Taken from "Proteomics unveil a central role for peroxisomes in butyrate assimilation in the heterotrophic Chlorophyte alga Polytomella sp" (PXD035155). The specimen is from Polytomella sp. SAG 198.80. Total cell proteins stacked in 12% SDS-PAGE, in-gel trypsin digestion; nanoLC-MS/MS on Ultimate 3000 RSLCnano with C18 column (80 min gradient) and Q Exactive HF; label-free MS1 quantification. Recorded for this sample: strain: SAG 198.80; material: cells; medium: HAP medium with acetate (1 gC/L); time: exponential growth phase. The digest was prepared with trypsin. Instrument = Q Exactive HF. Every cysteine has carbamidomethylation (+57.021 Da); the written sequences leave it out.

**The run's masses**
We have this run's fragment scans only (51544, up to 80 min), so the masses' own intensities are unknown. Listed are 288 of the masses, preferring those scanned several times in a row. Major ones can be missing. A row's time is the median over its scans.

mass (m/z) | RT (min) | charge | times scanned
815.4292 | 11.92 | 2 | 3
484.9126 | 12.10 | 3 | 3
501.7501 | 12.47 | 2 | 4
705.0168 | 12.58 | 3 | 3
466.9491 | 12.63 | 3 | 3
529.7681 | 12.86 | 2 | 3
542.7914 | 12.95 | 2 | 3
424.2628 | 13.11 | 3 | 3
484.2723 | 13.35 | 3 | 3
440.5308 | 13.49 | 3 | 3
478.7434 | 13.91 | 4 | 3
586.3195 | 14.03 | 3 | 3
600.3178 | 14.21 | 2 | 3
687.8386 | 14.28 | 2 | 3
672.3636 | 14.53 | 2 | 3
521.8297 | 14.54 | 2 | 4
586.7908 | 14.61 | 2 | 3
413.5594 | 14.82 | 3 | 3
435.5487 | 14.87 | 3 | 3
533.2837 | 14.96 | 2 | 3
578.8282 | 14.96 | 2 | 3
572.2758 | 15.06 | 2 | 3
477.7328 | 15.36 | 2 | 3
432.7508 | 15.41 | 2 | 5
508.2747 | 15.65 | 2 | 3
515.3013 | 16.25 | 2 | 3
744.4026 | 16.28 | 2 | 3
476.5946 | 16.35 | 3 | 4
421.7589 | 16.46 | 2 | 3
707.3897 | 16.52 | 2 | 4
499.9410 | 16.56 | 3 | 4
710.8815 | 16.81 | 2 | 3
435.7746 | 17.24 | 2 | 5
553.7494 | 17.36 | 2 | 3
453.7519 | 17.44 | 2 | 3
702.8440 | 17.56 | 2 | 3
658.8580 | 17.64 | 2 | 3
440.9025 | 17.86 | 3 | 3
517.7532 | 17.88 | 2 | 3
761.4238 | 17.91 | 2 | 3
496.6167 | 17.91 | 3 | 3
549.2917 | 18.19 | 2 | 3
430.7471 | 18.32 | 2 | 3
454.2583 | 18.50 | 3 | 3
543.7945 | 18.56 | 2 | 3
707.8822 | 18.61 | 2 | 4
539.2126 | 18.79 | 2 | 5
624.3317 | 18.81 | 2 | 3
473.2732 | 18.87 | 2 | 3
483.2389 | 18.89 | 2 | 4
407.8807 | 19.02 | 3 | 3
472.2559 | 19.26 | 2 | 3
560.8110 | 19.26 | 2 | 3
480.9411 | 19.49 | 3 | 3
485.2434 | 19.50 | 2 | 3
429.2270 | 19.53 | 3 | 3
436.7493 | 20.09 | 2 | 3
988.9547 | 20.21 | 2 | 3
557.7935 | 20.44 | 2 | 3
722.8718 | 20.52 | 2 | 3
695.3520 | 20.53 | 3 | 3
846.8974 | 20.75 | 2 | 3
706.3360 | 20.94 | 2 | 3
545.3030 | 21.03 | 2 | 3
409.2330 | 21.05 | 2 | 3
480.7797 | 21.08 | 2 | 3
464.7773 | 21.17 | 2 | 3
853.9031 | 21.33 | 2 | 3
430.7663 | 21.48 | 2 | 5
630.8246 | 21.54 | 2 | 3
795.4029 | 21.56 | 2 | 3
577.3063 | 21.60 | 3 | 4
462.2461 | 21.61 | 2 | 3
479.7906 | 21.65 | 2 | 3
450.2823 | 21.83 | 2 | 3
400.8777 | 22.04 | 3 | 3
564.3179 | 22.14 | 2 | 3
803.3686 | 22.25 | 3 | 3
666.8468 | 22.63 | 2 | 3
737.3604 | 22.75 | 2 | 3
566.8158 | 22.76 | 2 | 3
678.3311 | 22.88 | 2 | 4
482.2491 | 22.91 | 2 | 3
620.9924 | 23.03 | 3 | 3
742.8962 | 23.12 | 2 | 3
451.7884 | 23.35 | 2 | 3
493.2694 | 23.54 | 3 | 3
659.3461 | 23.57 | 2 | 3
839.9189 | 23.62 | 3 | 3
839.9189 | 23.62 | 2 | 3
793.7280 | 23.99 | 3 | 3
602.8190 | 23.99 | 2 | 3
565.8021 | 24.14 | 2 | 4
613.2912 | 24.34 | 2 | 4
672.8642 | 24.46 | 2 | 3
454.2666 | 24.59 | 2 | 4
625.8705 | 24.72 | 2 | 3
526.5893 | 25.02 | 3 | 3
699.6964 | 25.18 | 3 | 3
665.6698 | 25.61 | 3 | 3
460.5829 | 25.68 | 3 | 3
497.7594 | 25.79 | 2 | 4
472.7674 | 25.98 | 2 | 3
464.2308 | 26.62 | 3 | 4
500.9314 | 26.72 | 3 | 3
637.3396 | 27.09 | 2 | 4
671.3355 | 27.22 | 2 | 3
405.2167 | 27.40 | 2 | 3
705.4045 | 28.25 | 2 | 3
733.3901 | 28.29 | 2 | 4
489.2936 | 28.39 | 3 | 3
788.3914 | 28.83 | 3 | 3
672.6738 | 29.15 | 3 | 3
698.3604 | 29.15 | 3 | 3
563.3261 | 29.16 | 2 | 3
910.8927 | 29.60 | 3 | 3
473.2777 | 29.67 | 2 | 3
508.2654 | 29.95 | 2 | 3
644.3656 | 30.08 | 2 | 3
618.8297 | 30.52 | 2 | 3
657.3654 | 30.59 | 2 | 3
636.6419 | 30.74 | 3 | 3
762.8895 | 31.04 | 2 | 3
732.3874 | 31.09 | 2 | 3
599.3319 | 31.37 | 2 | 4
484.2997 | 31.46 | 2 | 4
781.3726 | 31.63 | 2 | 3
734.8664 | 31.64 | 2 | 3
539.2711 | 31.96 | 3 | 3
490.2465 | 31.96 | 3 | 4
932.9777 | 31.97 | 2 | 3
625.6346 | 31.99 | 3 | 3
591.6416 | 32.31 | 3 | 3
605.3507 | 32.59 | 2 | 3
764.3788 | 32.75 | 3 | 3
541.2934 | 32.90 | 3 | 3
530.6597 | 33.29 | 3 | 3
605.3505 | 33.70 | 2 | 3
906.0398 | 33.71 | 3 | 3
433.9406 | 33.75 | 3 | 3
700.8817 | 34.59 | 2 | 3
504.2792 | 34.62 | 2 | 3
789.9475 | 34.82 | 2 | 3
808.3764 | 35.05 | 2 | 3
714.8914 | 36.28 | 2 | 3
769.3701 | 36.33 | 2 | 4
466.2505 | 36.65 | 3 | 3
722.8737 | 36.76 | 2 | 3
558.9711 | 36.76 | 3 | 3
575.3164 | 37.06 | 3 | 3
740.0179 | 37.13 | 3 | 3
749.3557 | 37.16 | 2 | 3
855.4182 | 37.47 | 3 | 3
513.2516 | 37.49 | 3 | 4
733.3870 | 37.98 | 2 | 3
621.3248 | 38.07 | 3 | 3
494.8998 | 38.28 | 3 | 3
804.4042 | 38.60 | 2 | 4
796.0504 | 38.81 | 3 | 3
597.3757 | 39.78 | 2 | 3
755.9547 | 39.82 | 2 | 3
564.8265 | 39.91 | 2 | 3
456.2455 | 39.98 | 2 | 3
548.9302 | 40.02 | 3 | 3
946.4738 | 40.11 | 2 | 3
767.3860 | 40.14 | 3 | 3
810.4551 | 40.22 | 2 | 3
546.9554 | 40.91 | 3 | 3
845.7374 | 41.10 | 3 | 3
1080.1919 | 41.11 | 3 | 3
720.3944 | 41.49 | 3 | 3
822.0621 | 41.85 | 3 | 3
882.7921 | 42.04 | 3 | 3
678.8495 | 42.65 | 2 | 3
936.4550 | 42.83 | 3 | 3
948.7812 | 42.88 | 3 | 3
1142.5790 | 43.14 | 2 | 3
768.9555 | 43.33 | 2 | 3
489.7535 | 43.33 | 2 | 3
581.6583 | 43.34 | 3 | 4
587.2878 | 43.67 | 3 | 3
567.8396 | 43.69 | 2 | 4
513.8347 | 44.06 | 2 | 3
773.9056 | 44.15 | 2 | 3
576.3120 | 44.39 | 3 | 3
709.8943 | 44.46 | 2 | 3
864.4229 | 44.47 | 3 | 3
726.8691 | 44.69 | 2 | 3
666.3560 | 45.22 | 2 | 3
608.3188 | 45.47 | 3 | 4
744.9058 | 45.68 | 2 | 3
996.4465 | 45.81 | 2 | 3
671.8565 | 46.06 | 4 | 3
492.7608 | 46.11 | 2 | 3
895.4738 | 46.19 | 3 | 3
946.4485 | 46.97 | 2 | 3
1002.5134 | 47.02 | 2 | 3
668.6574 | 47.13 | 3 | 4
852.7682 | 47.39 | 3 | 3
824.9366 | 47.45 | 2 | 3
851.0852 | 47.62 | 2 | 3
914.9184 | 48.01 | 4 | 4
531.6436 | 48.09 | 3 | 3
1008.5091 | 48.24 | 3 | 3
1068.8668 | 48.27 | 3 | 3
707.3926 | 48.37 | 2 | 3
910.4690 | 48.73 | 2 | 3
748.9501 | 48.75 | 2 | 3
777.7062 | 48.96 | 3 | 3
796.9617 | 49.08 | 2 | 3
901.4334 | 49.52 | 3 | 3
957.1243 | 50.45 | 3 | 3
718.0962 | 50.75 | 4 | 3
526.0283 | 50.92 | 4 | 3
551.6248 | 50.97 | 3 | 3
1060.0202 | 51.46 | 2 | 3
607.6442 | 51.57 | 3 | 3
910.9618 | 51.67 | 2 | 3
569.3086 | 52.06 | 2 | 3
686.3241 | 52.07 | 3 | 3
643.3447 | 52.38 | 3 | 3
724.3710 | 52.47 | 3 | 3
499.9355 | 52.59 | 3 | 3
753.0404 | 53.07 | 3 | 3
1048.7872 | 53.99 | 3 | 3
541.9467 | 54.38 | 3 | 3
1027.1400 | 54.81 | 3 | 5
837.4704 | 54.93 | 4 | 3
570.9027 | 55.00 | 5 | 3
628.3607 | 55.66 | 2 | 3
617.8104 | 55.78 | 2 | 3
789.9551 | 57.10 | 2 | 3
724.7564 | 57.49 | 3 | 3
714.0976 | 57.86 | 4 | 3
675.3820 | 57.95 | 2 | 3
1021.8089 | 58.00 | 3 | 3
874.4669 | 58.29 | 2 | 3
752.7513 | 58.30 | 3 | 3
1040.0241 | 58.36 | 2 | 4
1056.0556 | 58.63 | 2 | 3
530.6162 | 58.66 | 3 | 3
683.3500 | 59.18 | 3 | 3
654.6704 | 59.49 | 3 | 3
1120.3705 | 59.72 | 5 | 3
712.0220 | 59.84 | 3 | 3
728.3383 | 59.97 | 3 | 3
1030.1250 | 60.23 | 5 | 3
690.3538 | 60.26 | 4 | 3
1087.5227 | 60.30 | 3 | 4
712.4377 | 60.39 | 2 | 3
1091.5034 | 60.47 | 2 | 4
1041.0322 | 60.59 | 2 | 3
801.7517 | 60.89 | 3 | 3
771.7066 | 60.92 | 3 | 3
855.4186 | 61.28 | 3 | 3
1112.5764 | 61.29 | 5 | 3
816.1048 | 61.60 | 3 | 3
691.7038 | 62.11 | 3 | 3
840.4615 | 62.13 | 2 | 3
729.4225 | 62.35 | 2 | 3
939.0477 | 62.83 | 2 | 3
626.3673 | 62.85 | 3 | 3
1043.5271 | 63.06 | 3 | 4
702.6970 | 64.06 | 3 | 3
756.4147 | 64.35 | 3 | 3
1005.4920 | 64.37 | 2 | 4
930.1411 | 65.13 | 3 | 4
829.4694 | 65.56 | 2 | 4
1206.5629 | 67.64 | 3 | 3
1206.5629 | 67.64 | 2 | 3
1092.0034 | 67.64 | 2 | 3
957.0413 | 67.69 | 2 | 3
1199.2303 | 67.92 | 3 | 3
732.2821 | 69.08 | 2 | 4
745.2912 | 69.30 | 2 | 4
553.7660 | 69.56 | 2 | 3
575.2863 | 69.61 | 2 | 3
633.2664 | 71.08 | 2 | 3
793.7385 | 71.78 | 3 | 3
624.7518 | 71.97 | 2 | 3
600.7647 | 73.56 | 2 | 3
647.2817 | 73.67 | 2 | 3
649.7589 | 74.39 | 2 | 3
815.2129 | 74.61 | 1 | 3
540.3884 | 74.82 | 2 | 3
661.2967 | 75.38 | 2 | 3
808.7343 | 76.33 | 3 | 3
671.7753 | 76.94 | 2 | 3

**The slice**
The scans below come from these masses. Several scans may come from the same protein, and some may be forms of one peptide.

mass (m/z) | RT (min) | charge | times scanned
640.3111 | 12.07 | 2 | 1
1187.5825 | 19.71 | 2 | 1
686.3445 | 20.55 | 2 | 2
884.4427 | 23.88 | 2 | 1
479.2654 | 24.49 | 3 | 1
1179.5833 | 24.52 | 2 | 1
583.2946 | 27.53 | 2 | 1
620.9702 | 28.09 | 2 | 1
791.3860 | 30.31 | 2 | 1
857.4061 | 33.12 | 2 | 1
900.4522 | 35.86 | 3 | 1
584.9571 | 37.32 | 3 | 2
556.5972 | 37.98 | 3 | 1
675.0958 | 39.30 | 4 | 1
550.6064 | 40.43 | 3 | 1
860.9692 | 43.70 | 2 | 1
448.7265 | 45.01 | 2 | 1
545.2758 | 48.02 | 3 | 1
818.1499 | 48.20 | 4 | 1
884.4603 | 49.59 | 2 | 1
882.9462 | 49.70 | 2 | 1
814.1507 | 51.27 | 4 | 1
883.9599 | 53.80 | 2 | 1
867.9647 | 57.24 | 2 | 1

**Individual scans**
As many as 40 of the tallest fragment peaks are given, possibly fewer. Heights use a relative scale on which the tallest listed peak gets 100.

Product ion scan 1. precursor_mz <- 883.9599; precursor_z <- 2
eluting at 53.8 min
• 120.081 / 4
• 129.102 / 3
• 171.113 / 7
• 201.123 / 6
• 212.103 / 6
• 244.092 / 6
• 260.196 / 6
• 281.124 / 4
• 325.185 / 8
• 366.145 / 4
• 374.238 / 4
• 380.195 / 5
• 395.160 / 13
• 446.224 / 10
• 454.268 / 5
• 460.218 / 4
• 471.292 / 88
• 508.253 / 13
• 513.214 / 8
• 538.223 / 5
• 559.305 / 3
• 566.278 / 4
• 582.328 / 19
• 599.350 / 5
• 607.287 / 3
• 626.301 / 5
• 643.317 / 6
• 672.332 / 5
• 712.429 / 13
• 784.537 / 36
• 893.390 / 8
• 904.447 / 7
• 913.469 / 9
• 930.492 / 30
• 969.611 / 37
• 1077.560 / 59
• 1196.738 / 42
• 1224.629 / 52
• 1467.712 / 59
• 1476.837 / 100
Best hit: LSVGGEFFW[Dioxidation]LQPNLK
Certainty: 90%
Protein: Mitochondrial import receptor subunit TOM40 (PPAR00522_LOCUS12529, A0A7S0V429, Polytomella parva)
Interpreted peaks: y4 at 471.292 | y12 at 1467.712 | y8 at 1077.560 | y9 at 1224.629 | y7 at 930.492 | y5-NH3 at 582.328 | y6 at 712.429 | y7-NH3 at 913.469 | int(PNL) at 325.185 | int(GGE) at 244.092 | b2 at 201.123 | y2 at 260.196 | int(PN) at 212.103 | y5 at 599.350 | b7-H2O at 672.332 | y4-NH3 at 454.268 | int(W[Dioxidation]LQ) at 460.218 | Imm-F at 120.081 | y3 at 374.238 | int(FW[Dioxidation]) at 366.145 | int(FW[Dioxidation]LQ) at 607.287 | y1-H2O at 129.102

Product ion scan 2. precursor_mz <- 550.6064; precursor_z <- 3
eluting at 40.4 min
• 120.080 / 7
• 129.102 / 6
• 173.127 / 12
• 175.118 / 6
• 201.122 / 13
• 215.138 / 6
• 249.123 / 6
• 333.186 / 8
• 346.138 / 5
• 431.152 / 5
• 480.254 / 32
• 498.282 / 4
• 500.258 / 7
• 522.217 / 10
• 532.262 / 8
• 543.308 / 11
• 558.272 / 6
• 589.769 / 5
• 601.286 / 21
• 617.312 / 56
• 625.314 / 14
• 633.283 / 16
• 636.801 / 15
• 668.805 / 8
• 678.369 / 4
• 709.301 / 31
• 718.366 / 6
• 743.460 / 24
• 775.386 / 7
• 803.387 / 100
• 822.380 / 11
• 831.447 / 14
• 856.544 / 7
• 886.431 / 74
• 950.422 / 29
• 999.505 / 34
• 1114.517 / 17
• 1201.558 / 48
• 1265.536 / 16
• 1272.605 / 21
Best hit: ISLASDLM[Oxidation]WHFGSR[Methyl]
Certainty: 50%
Protein: Mitochondrial import receptor subunit TOM40 (PPAR00522_LOCUS12529, A0A7S0V429, Polytomella parva), if the peptide is right
Interpreted peaks: y6 at 803.387 | y7-CH4SO at 886.431 | y5 at 617.312 | y8-CH4SO at 999.505 | y4 at 480.254 | y7 at 950.422 | y10-CH4SO(2+) at 601.286 | y11-CH4SO at 1272.605 | y10(2+) at 633.283 | y11-CH4SO(2+) at 636.801 | b2 at 201.122 | a2 at 173.127 | y8(2+) at 532.262 | y3 at 333.186 | y11(2+) at 668.805 | Imm-F at 120.080 | y8-CH4SO(2+) at 500.258 | y9(2+) at 589.769

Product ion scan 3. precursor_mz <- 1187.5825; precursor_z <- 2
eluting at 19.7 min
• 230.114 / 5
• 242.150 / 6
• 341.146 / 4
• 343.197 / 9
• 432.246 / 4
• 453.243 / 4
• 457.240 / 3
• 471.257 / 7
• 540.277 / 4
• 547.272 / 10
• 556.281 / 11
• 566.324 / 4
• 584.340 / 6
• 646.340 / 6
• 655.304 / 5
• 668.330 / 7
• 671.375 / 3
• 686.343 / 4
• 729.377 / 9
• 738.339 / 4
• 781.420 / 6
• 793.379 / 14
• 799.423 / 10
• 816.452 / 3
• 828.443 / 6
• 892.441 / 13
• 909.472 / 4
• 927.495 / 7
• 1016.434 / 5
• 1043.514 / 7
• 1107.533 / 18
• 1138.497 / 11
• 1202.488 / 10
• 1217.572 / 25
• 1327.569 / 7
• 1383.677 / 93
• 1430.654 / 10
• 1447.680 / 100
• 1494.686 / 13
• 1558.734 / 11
Best hit: LQTQLSQQPDQSQVM[Oxidation]VDADVK
Certainty: 99%
Protein: Mitochondrial import receptor subunit TOM40 (PPAR00522_LOCUS12529, A0A7S0V429, Polytomella parva)
Interpreted peaks: y13 at 1447.680 | y13-CH4SO at 1383.677 | y11-H2O at 1217.572 | y10 at 1107.533 | y7 at 793.379 | y8 at 892.441 | b7 at 799.423 | y5 at 547.272 | y13-NH3 at 1430.654 | y7-CH4SO at 729.377 | b3 at 343.197 | b8 at 927.495 | b4 at 471.257 | y8-CH4SO at 828.443 | b2 at 242.150 | y6 at 646.340 | b7-H2O at 781.420 | b5 at 584.340 | int(PDQSQV) at 655.304 | int(QT) at 230.114 | b4-H2O at 453.243 | b5-H2O at 566.324 | b8-H2O at 909.472 | int(QPD) at 341.146 | y4 at 432.246 | b6 at 671.375 | int(QLSQ) at 457.240

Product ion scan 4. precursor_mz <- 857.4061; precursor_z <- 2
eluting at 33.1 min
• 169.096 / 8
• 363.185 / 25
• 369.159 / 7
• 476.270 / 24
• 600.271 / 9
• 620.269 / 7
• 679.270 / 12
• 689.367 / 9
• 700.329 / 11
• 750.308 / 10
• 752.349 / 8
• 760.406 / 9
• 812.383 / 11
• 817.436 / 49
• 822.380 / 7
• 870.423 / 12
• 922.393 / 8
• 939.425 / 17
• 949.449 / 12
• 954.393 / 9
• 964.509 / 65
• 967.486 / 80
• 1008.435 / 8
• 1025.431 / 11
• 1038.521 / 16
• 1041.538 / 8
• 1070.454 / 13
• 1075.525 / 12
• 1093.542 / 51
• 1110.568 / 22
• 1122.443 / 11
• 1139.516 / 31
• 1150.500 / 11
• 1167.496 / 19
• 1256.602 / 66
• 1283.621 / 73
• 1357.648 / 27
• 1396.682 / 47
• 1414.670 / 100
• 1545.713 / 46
Best hit: APMGTYEFGANVISEK
Certainty: 99%
Protein: Mitochondrial import receptor subunit TOM40 (PPAR00522_LOCUS12529, A0A7S0V429, Polytomella parva)
Interpreted peaks: y13 at 1414.670 | y11 at 1256.602 | y9 at 964.509 | y10 at 1093.542 | y8 at 817.436 | y14 at 1545.713 | y12 at 1357.648 | y3 at 363.185 | y4 at 476.270 | y10-H2O at 1075.525 | int(PMGTYE) at 679.270 | b10 at 1025.431 | b11-NH3 at 1122.443 | b7 at 750.308 | y7 at 760.406 | b9 at 954.393 | b2 at 169.096

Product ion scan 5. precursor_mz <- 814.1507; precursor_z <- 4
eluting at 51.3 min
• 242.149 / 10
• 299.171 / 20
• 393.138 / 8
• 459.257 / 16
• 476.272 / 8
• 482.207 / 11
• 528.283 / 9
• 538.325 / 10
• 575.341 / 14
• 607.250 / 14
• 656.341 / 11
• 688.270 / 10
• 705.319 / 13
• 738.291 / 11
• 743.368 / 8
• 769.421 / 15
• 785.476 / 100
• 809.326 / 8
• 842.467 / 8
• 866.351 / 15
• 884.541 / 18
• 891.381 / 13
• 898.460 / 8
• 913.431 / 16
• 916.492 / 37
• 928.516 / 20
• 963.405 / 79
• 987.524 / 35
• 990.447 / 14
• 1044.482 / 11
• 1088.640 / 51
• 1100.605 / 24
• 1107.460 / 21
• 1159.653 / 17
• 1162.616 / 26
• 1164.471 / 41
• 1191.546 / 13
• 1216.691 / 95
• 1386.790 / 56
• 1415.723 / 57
Best hit: FELNKPLNPNFFLSHSLFM[Oxidation]GNAEMPTGGK
Certainty: 40%
Could also be: FELNKPLNPNFFLSHSLFMGNAEM[Oxidation]PTGGK, probability 20%
The fragments leave the site open.
Protein: Mitochondrial import receptor subunit TOM40 (PPAR00522_LOCUS12529, A0A7S0V429, Polytomella parva), if the peptide is right
Interpreted peaks, assuming the first: y5 at 459.257 | y12-CH4SO at 1191.546 | y11-CH4SO at 1044.482 | b7 at 842.467

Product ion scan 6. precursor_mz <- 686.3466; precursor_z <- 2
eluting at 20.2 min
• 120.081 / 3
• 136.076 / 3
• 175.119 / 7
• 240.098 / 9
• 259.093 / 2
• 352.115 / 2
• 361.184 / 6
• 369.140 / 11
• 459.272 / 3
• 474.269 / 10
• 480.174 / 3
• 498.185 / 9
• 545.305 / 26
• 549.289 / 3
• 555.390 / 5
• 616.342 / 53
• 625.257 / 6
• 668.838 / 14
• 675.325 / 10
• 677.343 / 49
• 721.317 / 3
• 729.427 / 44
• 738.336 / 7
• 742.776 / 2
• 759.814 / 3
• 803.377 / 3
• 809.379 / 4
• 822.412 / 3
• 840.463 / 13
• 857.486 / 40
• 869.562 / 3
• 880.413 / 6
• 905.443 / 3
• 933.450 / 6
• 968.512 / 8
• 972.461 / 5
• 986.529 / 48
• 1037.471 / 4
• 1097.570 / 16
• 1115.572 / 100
Best hit: QQEEQLAALADR
Certainty: 99%
Protein: Uncharacterized protein (PPAR00522_LOCUS16122, A0A7S0VBU3, Polytomella parva)
Interpreted peaks: y10 at 1115.572 | y6 at 616.342 | parent-H2O(2+) at 677.343 | y9 at 986.529 | y7 at 729.427 | y8 at 857.486 | y5 at 545.305 | y10-H2O at 1097.570 | y8-NH3 at 840.463 | b3-NH3 at 369.140 | y4 at 474.269 | b4-NH3 at 498.185 | b2-NH3 at 240.098 | y9-H2O at 968.512 | y1 at 175.119 | b6-H2O at 738.336 | y3 at 361.184 | b5-H2O at 625.257 | b8-H2O at 880.413 | b7-H2O at 809.379 | y10-H2O(2+) at 549.289 | int(EE) at 259.093

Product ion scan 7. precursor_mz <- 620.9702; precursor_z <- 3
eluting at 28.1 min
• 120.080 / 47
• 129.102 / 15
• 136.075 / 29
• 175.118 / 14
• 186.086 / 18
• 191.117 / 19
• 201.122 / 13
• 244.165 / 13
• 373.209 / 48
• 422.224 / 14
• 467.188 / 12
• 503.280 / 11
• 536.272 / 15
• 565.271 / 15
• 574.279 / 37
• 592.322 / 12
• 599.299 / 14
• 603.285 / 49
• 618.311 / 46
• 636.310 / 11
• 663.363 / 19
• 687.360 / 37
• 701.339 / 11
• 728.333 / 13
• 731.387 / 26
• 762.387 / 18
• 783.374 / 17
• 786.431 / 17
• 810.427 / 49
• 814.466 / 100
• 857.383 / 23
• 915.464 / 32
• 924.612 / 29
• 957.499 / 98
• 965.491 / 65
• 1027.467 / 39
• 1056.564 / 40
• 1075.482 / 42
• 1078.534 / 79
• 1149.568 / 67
Best hit: FAEINHAYEVLSNPEK
Certainty: 90%
Protein: J domain-containing protein (PPAR00522_LOCUS6852, A0A7S0US37, Polytomella parva)
Interpreted peaks: y9 at 1078.534 | y10 at 1149.568 | y3 at 373.209 | Imm-F at 120.080 | b9 at 1075.482 | y6 at 687.360 | y5 at 574.279 | y8 at 915.464 | Imm-Y at 136.075 | a2 at 191.117 | y7 at 786.431 | b7 at 783.374 | y1-H2O at 129.102

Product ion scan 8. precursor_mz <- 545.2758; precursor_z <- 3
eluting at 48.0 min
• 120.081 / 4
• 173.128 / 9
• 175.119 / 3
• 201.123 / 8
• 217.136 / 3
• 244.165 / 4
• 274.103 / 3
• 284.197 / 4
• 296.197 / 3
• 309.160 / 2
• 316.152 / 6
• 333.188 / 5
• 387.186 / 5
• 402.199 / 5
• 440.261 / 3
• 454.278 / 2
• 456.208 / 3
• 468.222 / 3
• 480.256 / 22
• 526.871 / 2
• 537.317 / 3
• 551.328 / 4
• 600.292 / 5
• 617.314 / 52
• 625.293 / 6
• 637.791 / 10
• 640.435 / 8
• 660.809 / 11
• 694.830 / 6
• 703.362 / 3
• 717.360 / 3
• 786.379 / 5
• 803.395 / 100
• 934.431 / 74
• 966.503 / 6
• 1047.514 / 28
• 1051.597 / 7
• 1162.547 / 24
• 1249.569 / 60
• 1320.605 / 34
Best hit: ISLASDLMWHFGSR[Methyl]
Certainty: 60%
Protein: Mitochondrial import receptor subunit TOM40 (PPAR00522_LOCUS12529, A0A7S0V429, Polytomella parva), if the peptide is right
Interpreted peaks: y6 at 803.395 | y7 at 934.431 | y10 at 1249.569 | y5 at 617.314 | y11 at 1320.605 | y8 at 1047.514 | y9 at 1162.547 | y4 at 480.256 | y11(2+) at 660.809 | a2 at 173.128 | b2 at 201.123 | y10(2+) at 625.293 | int(SDL) at 316.152 | y3 at 333.188 | int(LASD) at 387.186 | y6-NH3 at 786.379 | y5-NH3 at 600.292 | y6(2+) at 402.199 | Imm-F at 120.081 | int(ASD) at 274.103 | y12(2+) at 717.360 | b3-H2O at 296.197 | y5(2+) at 309.160

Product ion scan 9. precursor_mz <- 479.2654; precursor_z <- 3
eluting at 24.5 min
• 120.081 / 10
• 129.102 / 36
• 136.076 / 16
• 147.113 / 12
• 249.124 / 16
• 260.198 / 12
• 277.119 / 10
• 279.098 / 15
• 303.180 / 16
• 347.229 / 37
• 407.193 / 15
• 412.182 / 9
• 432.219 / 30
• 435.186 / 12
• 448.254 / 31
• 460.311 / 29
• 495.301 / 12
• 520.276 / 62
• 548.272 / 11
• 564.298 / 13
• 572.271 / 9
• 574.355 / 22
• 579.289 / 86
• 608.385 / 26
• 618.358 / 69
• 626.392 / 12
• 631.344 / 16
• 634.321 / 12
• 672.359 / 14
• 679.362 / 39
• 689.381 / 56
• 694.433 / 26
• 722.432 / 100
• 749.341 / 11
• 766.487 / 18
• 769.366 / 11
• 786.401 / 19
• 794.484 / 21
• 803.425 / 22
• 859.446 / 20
Best hit: IKYDLNDNLSLK
Certainty: 99%
Protein: Mitochondrial import receptor subunit TOM40 (PPAR00522_LOCUS12529, A0A7S0V429, Polytomella parva)
Interpreted peaks: b4 at 520.276 | y6 at 689.381 | y3 at 347.229 | y1-H2O at 129.102 | y4 at 460.311 | y7 at 803.425 | y5 at 574.355 | y7-NH3 at 786.401 | Imm-Y at 136.076 | int(KYD) at 407.193 | y6-NH3 at 672.359 | y2 at 260.198 | y1 at 147.113

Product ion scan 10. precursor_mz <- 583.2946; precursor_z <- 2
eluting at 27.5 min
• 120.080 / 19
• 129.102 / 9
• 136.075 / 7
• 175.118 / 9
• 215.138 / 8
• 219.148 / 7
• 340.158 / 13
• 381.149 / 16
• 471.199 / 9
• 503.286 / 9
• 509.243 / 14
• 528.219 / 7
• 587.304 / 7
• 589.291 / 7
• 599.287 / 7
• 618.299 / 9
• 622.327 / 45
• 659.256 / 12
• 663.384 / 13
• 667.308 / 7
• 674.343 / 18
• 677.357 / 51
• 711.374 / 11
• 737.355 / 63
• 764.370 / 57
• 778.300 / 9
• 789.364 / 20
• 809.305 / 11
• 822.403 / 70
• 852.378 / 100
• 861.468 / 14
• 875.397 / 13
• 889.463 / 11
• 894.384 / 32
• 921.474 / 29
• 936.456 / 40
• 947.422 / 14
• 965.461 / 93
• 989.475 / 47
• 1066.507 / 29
Best hit: VTLDDLYNGR
Certainty: 99%
Protein: J domain-containing protein (PPAR00522_LOCUS6852, A0A7S0US37, Polytomella parva)
Interpreted peaks: y7 at 852.378 | y8 at 965.461 | y6 at 737.355 | y5 at 622.327 | y9 at 1066.507 | y4 at 509.243 | y1 at 175.118 | Imm-Y at 136.075

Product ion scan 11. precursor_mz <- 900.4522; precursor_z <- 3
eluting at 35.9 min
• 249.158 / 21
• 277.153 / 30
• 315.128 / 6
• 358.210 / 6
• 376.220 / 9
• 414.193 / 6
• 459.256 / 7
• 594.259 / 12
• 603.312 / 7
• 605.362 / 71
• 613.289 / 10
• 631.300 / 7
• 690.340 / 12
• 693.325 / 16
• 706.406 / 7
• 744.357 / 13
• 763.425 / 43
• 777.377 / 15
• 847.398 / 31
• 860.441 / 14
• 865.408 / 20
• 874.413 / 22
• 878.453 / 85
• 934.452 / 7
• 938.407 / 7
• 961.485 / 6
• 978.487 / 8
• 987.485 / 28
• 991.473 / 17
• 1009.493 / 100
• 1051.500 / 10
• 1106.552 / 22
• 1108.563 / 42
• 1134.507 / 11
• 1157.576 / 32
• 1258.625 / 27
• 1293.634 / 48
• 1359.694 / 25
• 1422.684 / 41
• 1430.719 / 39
Best hit: HVDAGNVATLQVATTGILSM[Oxidation]QYTHR
Certainty: 90%
Protein: Mitochondrial import receptor subunit TOM40 (PPAR00522_LOCUS12529, A0A7S0V429, Polytomella parva)
Interpreted peaks: y13-CH4SO at 1430.719 | b9-H2O at 847.398 | b14-H2O at 1359.694 | y7-CH4SO at 874.413 | b11 at 1106.552 | b9 at 865.408 | b7 at 693.325 | b6 at 594.259 | b10 at 978.487 | y7 at 938.407 | b12(2+) at 603.312

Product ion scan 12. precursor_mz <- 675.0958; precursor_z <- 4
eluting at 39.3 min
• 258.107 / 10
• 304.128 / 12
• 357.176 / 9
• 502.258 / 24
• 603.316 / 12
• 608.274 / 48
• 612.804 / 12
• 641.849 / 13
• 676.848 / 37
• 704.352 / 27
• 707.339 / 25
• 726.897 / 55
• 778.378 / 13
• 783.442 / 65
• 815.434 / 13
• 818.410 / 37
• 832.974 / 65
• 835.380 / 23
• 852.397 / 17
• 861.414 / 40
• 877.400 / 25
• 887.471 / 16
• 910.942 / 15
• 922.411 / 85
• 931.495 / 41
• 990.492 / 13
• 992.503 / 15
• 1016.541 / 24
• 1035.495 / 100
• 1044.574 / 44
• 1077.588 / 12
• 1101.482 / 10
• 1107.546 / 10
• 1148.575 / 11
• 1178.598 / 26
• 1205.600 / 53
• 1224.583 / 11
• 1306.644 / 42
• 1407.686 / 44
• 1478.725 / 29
Best hit: none found

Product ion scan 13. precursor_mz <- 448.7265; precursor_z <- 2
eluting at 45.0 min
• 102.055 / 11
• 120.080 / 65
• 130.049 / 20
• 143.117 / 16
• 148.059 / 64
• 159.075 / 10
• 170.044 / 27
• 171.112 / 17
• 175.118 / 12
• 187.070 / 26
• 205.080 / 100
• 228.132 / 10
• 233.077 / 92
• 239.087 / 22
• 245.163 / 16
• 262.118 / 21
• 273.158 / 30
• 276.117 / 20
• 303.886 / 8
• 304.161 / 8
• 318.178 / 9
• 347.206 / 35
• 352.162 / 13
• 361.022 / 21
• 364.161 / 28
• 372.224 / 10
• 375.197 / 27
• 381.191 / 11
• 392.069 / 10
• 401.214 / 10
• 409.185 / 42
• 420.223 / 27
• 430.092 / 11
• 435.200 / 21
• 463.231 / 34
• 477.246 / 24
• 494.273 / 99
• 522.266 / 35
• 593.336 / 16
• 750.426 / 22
Best hit: FGFGIVAGE
Certainty: 99%
Protein: Mitochondrial import receptor subunit TOM40 (PPAR00522_LOCUS12529, A0A7S0V429, Polytomella parva)
Interpreted peaks: y2 at 205.080 | a5 at 494.273 | Imm-F at 120.080 | y1 at 148.059 | b4 at 409.185 | b5 at 522.266 | int(GFGI) at 375.197 | y2-H2O at 187.070 | int(GFG) at 262.118 | y3 at 276.117 | y1-H2O at 130.049 | b3 at 352.162 | a4 at 381.191 | Imm-E at 102.055 | int(VAG) at 228.132 | int(FGI) at 318.178

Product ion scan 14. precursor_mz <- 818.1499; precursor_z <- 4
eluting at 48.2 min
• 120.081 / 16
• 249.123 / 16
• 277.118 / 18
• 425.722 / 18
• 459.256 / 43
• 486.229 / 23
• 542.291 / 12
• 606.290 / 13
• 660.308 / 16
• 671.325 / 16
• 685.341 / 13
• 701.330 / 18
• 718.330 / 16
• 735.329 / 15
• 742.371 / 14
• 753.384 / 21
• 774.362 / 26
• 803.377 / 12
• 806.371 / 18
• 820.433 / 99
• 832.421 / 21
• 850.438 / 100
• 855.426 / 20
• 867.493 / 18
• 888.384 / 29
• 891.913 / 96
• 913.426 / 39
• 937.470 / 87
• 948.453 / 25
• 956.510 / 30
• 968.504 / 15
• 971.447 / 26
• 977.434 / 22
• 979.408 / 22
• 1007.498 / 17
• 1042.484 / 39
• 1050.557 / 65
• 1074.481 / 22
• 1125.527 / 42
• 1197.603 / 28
Best hit: FELNKPLNPNFFLSHSLFM[Oxidation]GNAEM[Oxidation]PTGGK
Certainty: 90%
Protein: Mitochondrial import receptor subunit TOM40 (PPAR00522_LOCUS12529, A0A7S0V429, Polytomella parva)
Interpreted peaks: y5 at 459.256 | b8 at 956.510 | b4-H2O at 486.229 | y10 at 977.434 | y8 at 806.371 | b2 at 277.118 | a2 at 249.123 | Imm-F at 120.081 | y7 at 735.329 | y8-CH4SO at 742.371 | y6 at 606.290 | y6-CH4SO at 542.291

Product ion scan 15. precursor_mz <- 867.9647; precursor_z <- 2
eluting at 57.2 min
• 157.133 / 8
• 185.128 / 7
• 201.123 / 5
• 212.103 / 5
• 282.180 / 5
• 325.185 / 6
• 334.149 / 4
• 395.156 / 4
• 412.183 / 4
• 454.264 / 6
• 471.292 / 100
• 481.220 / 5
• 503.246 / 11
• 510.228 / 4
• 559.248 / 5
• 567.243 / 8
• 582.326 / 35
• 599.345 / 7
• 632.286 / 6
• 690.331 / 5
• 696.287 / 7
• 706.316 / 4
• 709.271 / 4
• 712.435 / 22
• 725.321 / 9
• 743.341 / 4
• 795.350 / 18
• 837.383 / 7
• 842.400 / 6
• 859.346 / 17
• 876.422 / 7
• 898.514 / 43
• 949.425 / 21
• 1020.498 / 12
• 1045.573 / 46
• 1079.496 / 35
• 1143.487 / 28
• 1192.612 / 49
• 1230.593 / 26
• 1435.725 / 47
Relative to scan 1, this peptide measures about 31.99 Da lighter. Recurring here: that scan's b2, y4, y5 and y6. Shifted by that mass: scan 1's y7 to 898.514, y8 to 1045.573, y12 to 1435.725.
Best hit: LSVGGEFFWLQPNLK
Certainty: 99%
Protein: Mitochondrial import receptor subunit TOM40 (PPAR00522_LOCUS12529, A0A7S0V429, Polytomella parva)
Interpreted peaks: y4 at 471.292 | y12 at 1435.725 | y8 at 1045.573 | y7 at 898.514 | y5-NH3 at 582.326 | y6 at 712.435 | y5 at 599.345 | int(PNL) at 325.185 | y4-NH3 at 454.264 | b2 at 201.123 | b3-H2O at 282.180 | int(FFW) at 481.220 | int(PN) at 212.103

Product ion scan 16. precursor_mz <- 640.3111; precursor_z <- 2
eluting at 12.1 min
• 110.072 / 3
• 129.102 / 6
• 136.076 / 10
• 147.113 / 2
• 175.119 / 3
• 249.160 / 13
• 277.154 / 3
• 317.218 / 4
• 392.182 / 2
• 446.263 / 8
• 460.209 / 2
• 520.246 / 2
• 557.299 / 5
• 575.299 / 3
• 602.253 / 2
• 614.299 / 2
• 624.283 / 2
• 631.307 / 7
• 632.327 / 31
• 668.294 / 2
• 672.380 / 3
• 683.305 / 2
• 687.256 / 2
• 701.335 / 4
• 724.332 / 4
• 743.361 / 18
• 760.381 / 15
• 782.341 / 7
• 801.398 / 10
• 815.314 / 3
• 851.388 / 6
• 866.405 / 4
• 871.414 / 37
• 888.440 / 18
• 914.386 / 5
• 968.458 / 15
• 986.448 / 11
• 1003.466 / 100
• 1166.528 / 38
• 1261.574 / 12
Best hit: IYDQQGEEGLK
Certainty: 99%
Protein: J domain-containing protein (PPAR00522_LOCUS6852, A0A7S0US37, Polytomella parva)
Interpreted peaks: y9 at 1003.466 | y10 at 1166.528 | y8-NH3 at 871.414 | y6 at 632.327 | y8 at 888.440 | y7-NH3 at 743.361 | y7 at 760.381 | a2 at 249.160 | y9-NH3 at 986.448 | Imm-Y at 136.076 | y4 at 446.263 | parent-H2O(2+) at 631.307 | y1-H2O at 129.102 | y5-H2O at 557.299 | y3 at 317.218 | b2 at 277.154 | y5 at 575.299 | y1 at 147.113 | b3 at 392.182 | b4 at 520.246

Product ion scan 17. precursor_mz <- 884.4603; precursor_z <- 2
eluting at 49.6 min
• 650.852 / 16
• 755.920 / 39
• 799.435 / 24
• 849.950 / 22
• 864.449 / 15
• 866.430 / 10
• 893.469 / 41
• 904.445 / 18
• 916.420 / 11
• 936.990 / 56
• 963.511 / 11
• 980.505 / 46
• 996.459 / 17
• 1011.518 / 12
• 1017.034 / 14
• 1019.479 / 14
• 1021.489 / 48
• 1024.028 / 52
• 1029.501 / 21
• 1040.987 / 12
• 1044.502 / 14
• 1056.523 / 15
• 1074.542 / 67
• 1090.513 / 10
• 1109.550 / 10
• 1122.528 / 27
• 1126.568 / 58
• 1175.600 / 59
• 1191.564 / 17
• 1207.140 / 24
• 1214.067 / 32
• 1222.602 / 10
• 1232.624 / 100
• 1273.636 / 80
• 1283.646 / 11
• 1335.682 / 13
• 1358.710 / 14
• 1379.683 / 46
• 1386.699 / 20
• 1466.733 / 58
Best hit: GAGLSFGPDVTQAFLER selected as M+3
Certainty: 90%
Protein: Serine/threonine-protein phosphatase (PPAR00522_LOCUS8687, A0A7S0YER0, Polytomella parva)
Interpreted peaks: y11 at 1232.624 | y10 at 1175.600 | y13 at 1466.733 | y12 at 1379.683 | y7 at 864.449 | y8 at 963.511

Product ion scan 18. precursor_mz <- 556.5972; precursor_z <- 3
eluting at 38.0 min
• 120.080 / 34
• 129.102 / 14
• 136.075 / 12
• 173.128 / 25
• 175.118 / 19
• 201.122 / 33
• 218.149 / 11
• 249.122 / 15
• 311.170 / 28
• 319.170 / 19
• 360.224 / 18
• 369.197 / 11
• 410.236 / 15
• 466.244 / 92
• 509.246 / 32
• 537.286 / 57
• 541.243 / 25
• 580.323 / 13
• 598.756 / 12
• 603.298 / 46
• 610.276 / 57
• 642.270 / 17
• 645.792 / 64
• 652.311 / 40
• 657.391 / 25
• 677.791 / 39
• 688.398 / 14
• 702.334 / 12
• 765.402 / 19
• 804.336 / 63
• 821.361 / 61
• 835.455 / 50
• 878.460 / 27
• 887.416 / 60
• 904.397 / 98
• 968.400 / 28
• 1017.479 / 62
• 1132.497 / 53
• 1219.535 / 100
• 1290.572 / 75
Best hit: ISLASDLM[Oxidation]W[Dioxidation]HFGSR
Certainty: 90%
Protein: Mitochondrial import receptor subunit TOM40 (PPAR00522_LOCUS12529, A0A7S0V429, Polytomella parva)
Interpreted peaks: y10-CH4SO at 1219.535 | y7-CH4SO at 904.397 | y4 at 466.244 | y11-CH4SO at 1290.572 | y11-CH4SO(2+) at 645.792 | y6-NH3 at 804.336 | y8-CH4SO at 1017.479 | y6 at 821.361 | y10-CH4SO(2+) at 610.276 | y5 at 603.298 | y11(2+) at 677.791 | Imm-F at 120.080 | b2 at 201.122 | y8-CH4SO(2+) at 509.246 | y7 at 968.400 | y8(2+) at 541.243 | a2 at 173.128 | y1 at 175.118 | y3 at 319.170 | y10(2+) at 642.270 | y9(2+) at 598.756

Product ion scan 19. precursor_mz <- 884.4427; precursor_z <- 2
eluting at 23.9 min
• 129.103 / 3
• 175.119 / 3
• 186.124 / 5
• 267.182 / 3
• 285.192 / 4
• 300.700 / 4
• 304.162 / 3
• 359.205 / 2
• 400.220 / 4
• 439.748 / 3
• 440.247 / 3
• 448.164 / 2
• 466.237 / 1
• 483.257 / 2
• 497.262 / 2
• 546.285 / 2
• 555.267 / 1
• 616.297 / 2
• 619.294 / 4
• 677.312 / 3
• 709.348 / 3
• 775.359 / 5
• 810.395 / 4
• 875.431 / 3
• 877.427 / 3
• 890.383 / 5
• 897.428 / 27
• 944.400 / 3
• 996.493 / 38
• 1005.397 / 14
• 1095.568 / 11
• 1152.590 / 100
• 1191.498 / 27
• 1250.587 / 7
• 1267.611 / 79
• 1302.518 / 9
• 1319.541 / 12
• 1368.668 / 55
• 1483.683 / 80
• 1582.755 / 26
Best hit: GKVDTN[Deamidated]GVVSTYLEER
Certainty: 99%
Protein: Mitochondrial import receptor subunit TOM40 (PPAR00522_LOCUS12529, A0A7S0V429, Polytomella parva)
Interpreted peaks: y10 at 1152.590 | y13 at 1483.683 | y11 at 1267.611 | y12 at 1368.668 | y8 at 996.493 | y7 at 897.428 | y14 at 1582.755 | y9 at 1095.568 | y11-NH3 at 1250.587 | b2 at 186.124 | b3 at 285.192 | y6 at 810.395 | b4 at 400.220 | parent-H2O(2+) at 875.431 | b3-H2O at 267.182 | y2 at 304.162 | y1 at 175.119 | y5 at 709.348 | b6 at 616.297 | y4 at 546.285 | b5-H2O at 483.257

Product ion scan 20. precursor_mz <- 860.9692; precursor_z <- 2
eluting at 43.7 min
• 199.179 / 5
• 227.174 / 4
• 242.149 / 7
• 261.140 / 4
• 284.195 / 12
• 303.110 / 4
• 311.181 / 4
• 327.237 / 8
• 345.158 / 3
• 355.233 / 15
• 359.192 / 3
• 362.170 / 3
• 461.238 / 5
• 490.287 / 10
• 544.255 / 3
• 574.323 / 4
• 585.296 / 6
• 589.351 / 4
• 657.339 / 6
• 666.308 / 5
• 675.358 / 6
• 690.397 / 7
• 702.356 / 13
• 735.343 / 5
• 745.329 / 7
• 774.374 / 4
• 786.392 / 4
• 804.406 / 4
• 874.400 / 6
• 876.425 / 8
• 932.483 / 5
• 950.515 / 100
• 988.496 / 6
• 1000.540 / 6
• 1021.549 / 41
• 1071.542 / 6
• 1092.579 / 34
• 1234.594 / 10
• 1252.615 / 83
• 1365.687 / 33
Best hit: LLGAICAAPYTVLETK selected as M+1
Certainty: 99%
Protein: DJ-1/PfpI domain-containing protein (PPAR00522_LOCUS13917, A0A7S0YN02, Polytomella parva)
Interpreted peaks: y8 at 950.515 | y11 at 1252.615 | y9 at 1021.549 | y10 at 1092.579 | y12 at 1365.687 | b4 at 355.233 | b3 at 284.195 | y11-H2O at 1234.594 | y4 at 490.287 | a4 at 327.237 | y6 at 690.397 | int(LGA) at 242.149 | int(PYTV) at 461.238 | a2 at 199.179 | b2 at 227.174 | int(CAA) at 303.110 | y5 at 589.351 | int(PYTVL) at 574.323 | y3-H2O at 359.192 | int(AIC) at 345.158 | int(PYT) at 362.170

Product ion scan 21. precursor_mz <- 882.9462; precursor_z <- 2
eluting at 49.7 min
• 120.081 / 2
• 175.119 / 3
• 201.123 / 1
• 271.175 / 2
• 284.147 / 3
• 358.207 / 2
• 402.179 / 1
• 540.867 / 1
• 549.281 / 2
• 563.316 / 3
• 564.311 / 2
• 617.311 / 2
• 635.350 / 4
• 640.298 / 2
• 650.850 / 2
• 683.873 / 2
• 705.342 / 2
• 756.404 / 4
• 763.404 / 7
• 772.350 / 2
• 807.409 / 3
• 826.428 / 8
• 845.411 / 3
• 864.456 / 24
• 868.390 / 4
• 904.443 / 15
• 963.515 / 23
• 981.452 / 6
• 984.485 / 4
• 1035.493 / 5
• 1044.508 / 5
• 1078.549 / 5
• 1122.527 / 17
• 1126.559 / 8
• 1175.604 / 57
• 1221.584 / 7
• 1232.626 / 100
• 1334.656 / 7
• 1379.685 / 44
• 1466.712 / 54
Best hit: GAGLSFGPDVTQAFLER
Certainty: 99%
Protein: Serine/threonine-protein phosphatase (PPAR00522_LOCUS8687, A0A7S0YER0, Polytomella parva)
Interpreted peaks: y11 at 1232.626 | y10 at 1175.604 | y13 at 1466.712 | y12 at 1379.685 | y7 at 864.456 | y8 at 963.515 | y6 at 763.404 | y9 at 1078.549 | b11-H2O at 984.485 | y5 at 635.350 | y1 at 175.119 | Imm-F at 120.081 | y4 at 564.311 | int(LS) at 201.123

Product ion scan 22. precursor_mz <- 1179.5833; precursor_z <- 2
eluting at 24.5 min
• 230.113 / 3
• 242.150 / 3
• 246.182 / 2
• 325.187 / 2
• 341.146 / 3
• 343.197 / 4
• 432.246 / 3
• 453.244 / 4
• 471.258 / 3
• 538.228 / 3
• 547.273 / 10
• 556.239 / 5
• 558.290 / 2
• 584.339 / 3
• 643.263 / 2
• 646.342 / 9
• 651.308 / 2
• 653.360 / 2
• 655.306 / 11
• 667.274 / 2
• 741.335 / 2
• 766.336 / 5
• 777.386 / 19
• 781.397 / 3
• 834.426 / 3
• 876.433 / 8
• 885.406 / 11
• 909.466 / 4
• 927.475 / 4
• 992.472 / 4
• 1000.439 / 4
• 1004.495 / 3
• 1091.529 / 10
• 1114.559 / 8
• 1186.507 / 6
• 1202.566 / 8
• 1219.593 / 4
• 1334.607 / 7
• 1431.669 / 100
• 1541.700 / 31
Relative to scan 3, this peptide measures about 16.00 Da lighter. Shared peaks include scan 3's b2, b3, b4, b5, b8, y4, y5 and y6. Moved by the same mass: that scan's y7 to 777.386, y8 to 876.433, y10 to 1091.529, y13 to 1431.669.
Best hit: LQTQLSQQPDQSQVMVDADVK
Certainty: 99%
Protein: Mitochondrial import receptor subunit TOM40 (PPAR00522_LOCUS12529, A0A7S0V429, Polytomella parva)
Interpreted peaks: y13 at 1431.669 | y14-H2O at 1541.700 | y7 at 777.386 | int(PDQSQV) at 655.306 | y5 at 547.273 | y10 at 1091.529 | y6 at 646.342 | y11-NH3 at 1202.566 | y8 at 876.433 | y12 at 1334.607 | int(PDQSQ) at 556.239 | y11 at 1219.593 | b8 at 927.475 | b4-H2O at 453.244 | b8-H2O at 909.466 | b3 at 343.197 | b4 at 471.258 | y4 at 432.246 | b5 at 584.339 | b2 at 242.150 | y9 at 1004.495 | int(QPD) at 341.146 | int(QT) at 230.113 | b6-H2O at 653.360 | y2 at 246.182 | b3-H2O at 325.187

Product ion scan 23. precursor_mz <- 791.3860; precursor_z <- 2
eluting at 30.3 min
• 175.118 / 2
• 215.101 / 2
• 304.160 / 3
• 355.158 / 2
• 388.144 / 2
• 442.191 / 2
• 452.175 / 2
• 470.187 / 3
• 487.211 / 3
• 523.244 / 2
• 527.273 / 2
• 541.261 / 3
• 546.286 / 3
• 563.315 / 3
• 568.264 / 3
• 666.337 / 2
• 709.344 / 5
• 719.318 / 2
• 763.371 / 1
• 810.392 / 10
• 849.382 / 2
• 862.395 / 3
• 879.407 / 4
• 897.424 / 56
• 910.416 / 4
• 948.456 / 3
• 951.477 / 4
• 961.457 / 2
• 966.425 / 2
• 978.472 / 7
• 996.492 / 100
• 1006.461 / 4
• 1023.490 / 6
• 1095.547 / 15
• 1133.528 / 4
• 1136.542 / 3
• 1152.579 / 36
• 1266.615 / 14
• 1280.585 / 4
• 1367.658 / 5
Relative to scan 19, this peptide measures about 186.11 Da lighter. Recurring here: that scan's y2, y4, y5, y6, y7, y8, y9 and y10.
Best hit: VDTNGVVSTYLEER
Certainty: 99%
Protein: Mitochondrial import receptor subunit TOM40 (PPAR00522_LOCUS12529, A0A7S0V429, Polytomella parva)
Interpreted peaks: y8 at 996.492 | y7 at 897.424 | y10 at 1152.579 | y9 at 1095.547 | y11 at 1266.615 | y6 at 810.392 | y8-H2O at 978.472 | y5 at 709.344 | y12 at 1367.658 | y7-H2O at 879.407 | b5 at 487.211 | b5-NH3 at 470.187 | y4 at 546.286 | b6-H2O at 568.264 | y2 at 304.160 | y1 at 175.118 | int(DTNG) at 388.144 | b2 at 215.101

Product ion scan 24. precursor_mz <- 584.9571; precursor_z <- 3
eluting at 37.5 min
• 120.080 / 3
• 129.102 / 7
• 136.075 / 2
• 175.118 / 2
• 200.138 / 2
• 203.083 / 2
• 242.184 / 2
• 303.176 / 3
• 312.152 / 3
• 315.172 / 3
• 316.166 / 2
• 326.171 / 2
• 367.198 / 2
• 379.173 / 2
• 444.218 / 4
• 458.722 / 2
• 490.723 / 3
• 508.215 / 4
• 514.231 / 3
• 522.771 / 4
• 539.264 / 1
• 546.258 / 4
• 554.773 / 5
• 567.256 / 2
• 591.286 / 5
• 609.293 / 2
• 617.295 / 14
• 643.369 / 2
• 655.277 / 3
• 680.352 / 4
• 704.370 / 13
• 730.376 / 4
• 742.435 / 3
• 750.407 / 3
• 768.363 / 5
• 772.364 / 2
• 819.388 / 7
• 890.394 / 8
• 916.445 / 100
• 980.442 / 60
Best hit: ESIMALKPDLFEGM[Oxidation]R
Certainty: 99%
Protein: Mitochondrial import receptor subunit TOM40 (PPAR00522_LOCUS12529, A0A7S0V429, Polytomella parva)
Interpreted peaks: y8-CH4SO at 916.445 | y8 at 980.442 | y6-CH4SO at 704.370 | y7-CH4SO at 819.388 | y6 at 768.363 | y9(2+) at 554.773 | y5-CH4SO at 591.286 | y9-NH3(2+) at 546.258 | y4 at 508.215 | y9-CH4SO(2+) at 522.771 | y4-CH4SO at 444.218 | y5 at 655.277 | b5-H2O at 514.231 | y8(2+) at 490.723 | Imm-F at 120.080 | b3-H2O at 312.152 | y3-CH4SO at 315.172 | y1 at 175.118 | int(IMA) at 316.166 | y3 at 379.173 | int(PDL) at 326.171

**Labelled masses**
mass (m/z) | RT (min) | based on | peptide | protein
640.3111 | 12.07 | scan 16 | IYDQQGEEGLK | J domain-containing protein (A0A7S0US37)
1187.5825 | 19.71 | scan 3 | LQTQLSQQPDQSQVM[Oxidation]VDADVK | Mitochondrial import receptor subunit TOM40 (A0A7S0V429)
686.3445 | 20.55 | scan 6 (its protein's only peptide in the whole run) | QQEEQLAALADR | Uncharacterized protein (A0A7S0VBU3) (rests on one peptide)
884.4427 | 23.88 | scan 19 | GKVDTN[Deamidated]GVVSTYLEER | Mitochondrial import receptor subunit TOM40 (A0A7S0V429)
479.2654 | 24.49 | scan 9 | IKYDLNDNLSLK | Mitochondrial import receptor subunit TOM40 (A0A7S0V429)
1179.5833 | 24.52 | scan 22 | LQTQLSQQPDQSQVMVDADVK | Mitochondrial import receptor subunit TOM40 (A0A7S0V429)
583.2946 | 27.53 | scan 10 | VTLDDLYNGR | J domain-containing protein (A0A7S0US37)
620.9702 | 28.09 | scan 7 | FAEINHAYEVLSNPEK | J domain-containing protein (A0A7S0US37)
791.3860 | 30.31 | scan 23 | VDTNGVVSTYLEER | Mitochondrial import receptor subunit TOM40 (A0A7S0V429)
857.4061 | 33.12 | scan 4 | APMGTYEFGANVISEK | Mitochondrial import receptor subunit TOM40 (A0A7S0V429)
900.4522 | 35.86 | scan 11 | HVDAGNVATLQVATTGILSM[Oxidation]QYTHR | Mitochondrial import receptor subunit TOM40 (A0A7S0V429)
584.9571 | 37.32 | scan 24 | ESIMALKPDLFEGM[Oxidation]R | Mitochondrial import receptor subunit TOM40 (A0A7S0V429)
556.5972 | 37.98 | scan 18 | ISLASDLM[Oxidation]W[Dioxidation]HFGSR | Mitochondrial import receptor subunit TOM40 (A0A7S0V429)
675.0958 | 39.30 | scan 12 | unassigned | -
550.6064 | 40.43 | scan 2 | ISLASDLM[Oxidation]WHFGSR[Methyl] (uncertain) | Mitochondrial import receptor subunit TOM40 (A0A7S0V429), if the peptide is right
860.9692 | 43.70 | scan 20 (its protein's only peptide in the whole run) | LLGAICAAPYTVLETK selected as M+1 | DJ-1/PfpI domain-containing protein (A0A7S0YN02) (rests on one peptide)
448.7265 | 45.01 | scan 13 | FGFGIVAGE | Mitochondrial import receptor subunit TOM40 (A0A7S0V429)
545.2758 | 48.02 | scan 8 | ISLASDLMWHFGSR[Methyl] (uncertain) | Mitochondrial import receptor subunit TOM40 (A0A7S0V429), if the peptide is right
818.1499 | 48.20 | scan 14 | FELNKPLNPNFFLSHSLFM[Oxidation]GNAEM[Oxidation]PTGGK | Mitochondrial import receptor subunit TOM40 (A0A7S0V429)
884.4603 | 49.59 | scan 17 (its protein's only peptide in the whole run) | GAGLSFGPDVTQAFLER selected as M+3 | Serine/threonine-protein phosphatase (A0A7S0YER0) (rests on one peptide)
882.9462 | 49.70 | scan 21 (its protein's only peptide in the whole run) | GAGLSFGPDVTQAFLER | Serine/threonine-protein phosphatase (A0A7S0YER0) (rests on one peptide)
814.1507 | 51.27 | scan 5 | FELNKPLNPNFFLSHSLFM[Oxidation]GNAEMPTGGK (only a guess) | Mitochondrial import receptor subunit TOM40 (A0A7S0V429), if the peptide is right
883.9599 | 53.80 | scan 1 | LSVGGEFFW[Dioxidation]LQPNLK | Mitochondrial import receptor subunit TOM40 (A0A7S0V429)
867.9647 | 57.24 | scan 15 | LSVGGEFFWLQPNLK | Mitochondrial import receptor subunit TOM40 (A0A7S0V429)

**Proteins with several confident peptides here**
- Scans 1, 3, 4, 9, 11, 13, 14, 15, 18, 19, 22, 23 and 24: 11 peptides of Mitochondrial import receptor subunit TOM40 (PPAR00522_LOCUS12529, A0A7S0V429, Polytomella parva). These scans cover residues 50-93, 98-113, 130-162, 190-204, 213-237, 242-255, 274-289 and 311-319 of its 319 residues. Scans 2, 5 and 8 may belong here too.
- Scans 7, 10 and 16: 3 peptides of J domain-containing protein (PPAR00522_LOCUS6852, A0A7S0US37, Polytomella parva). These scans cover residues 68-83, 86-96 and 149-158 of its 372 residues.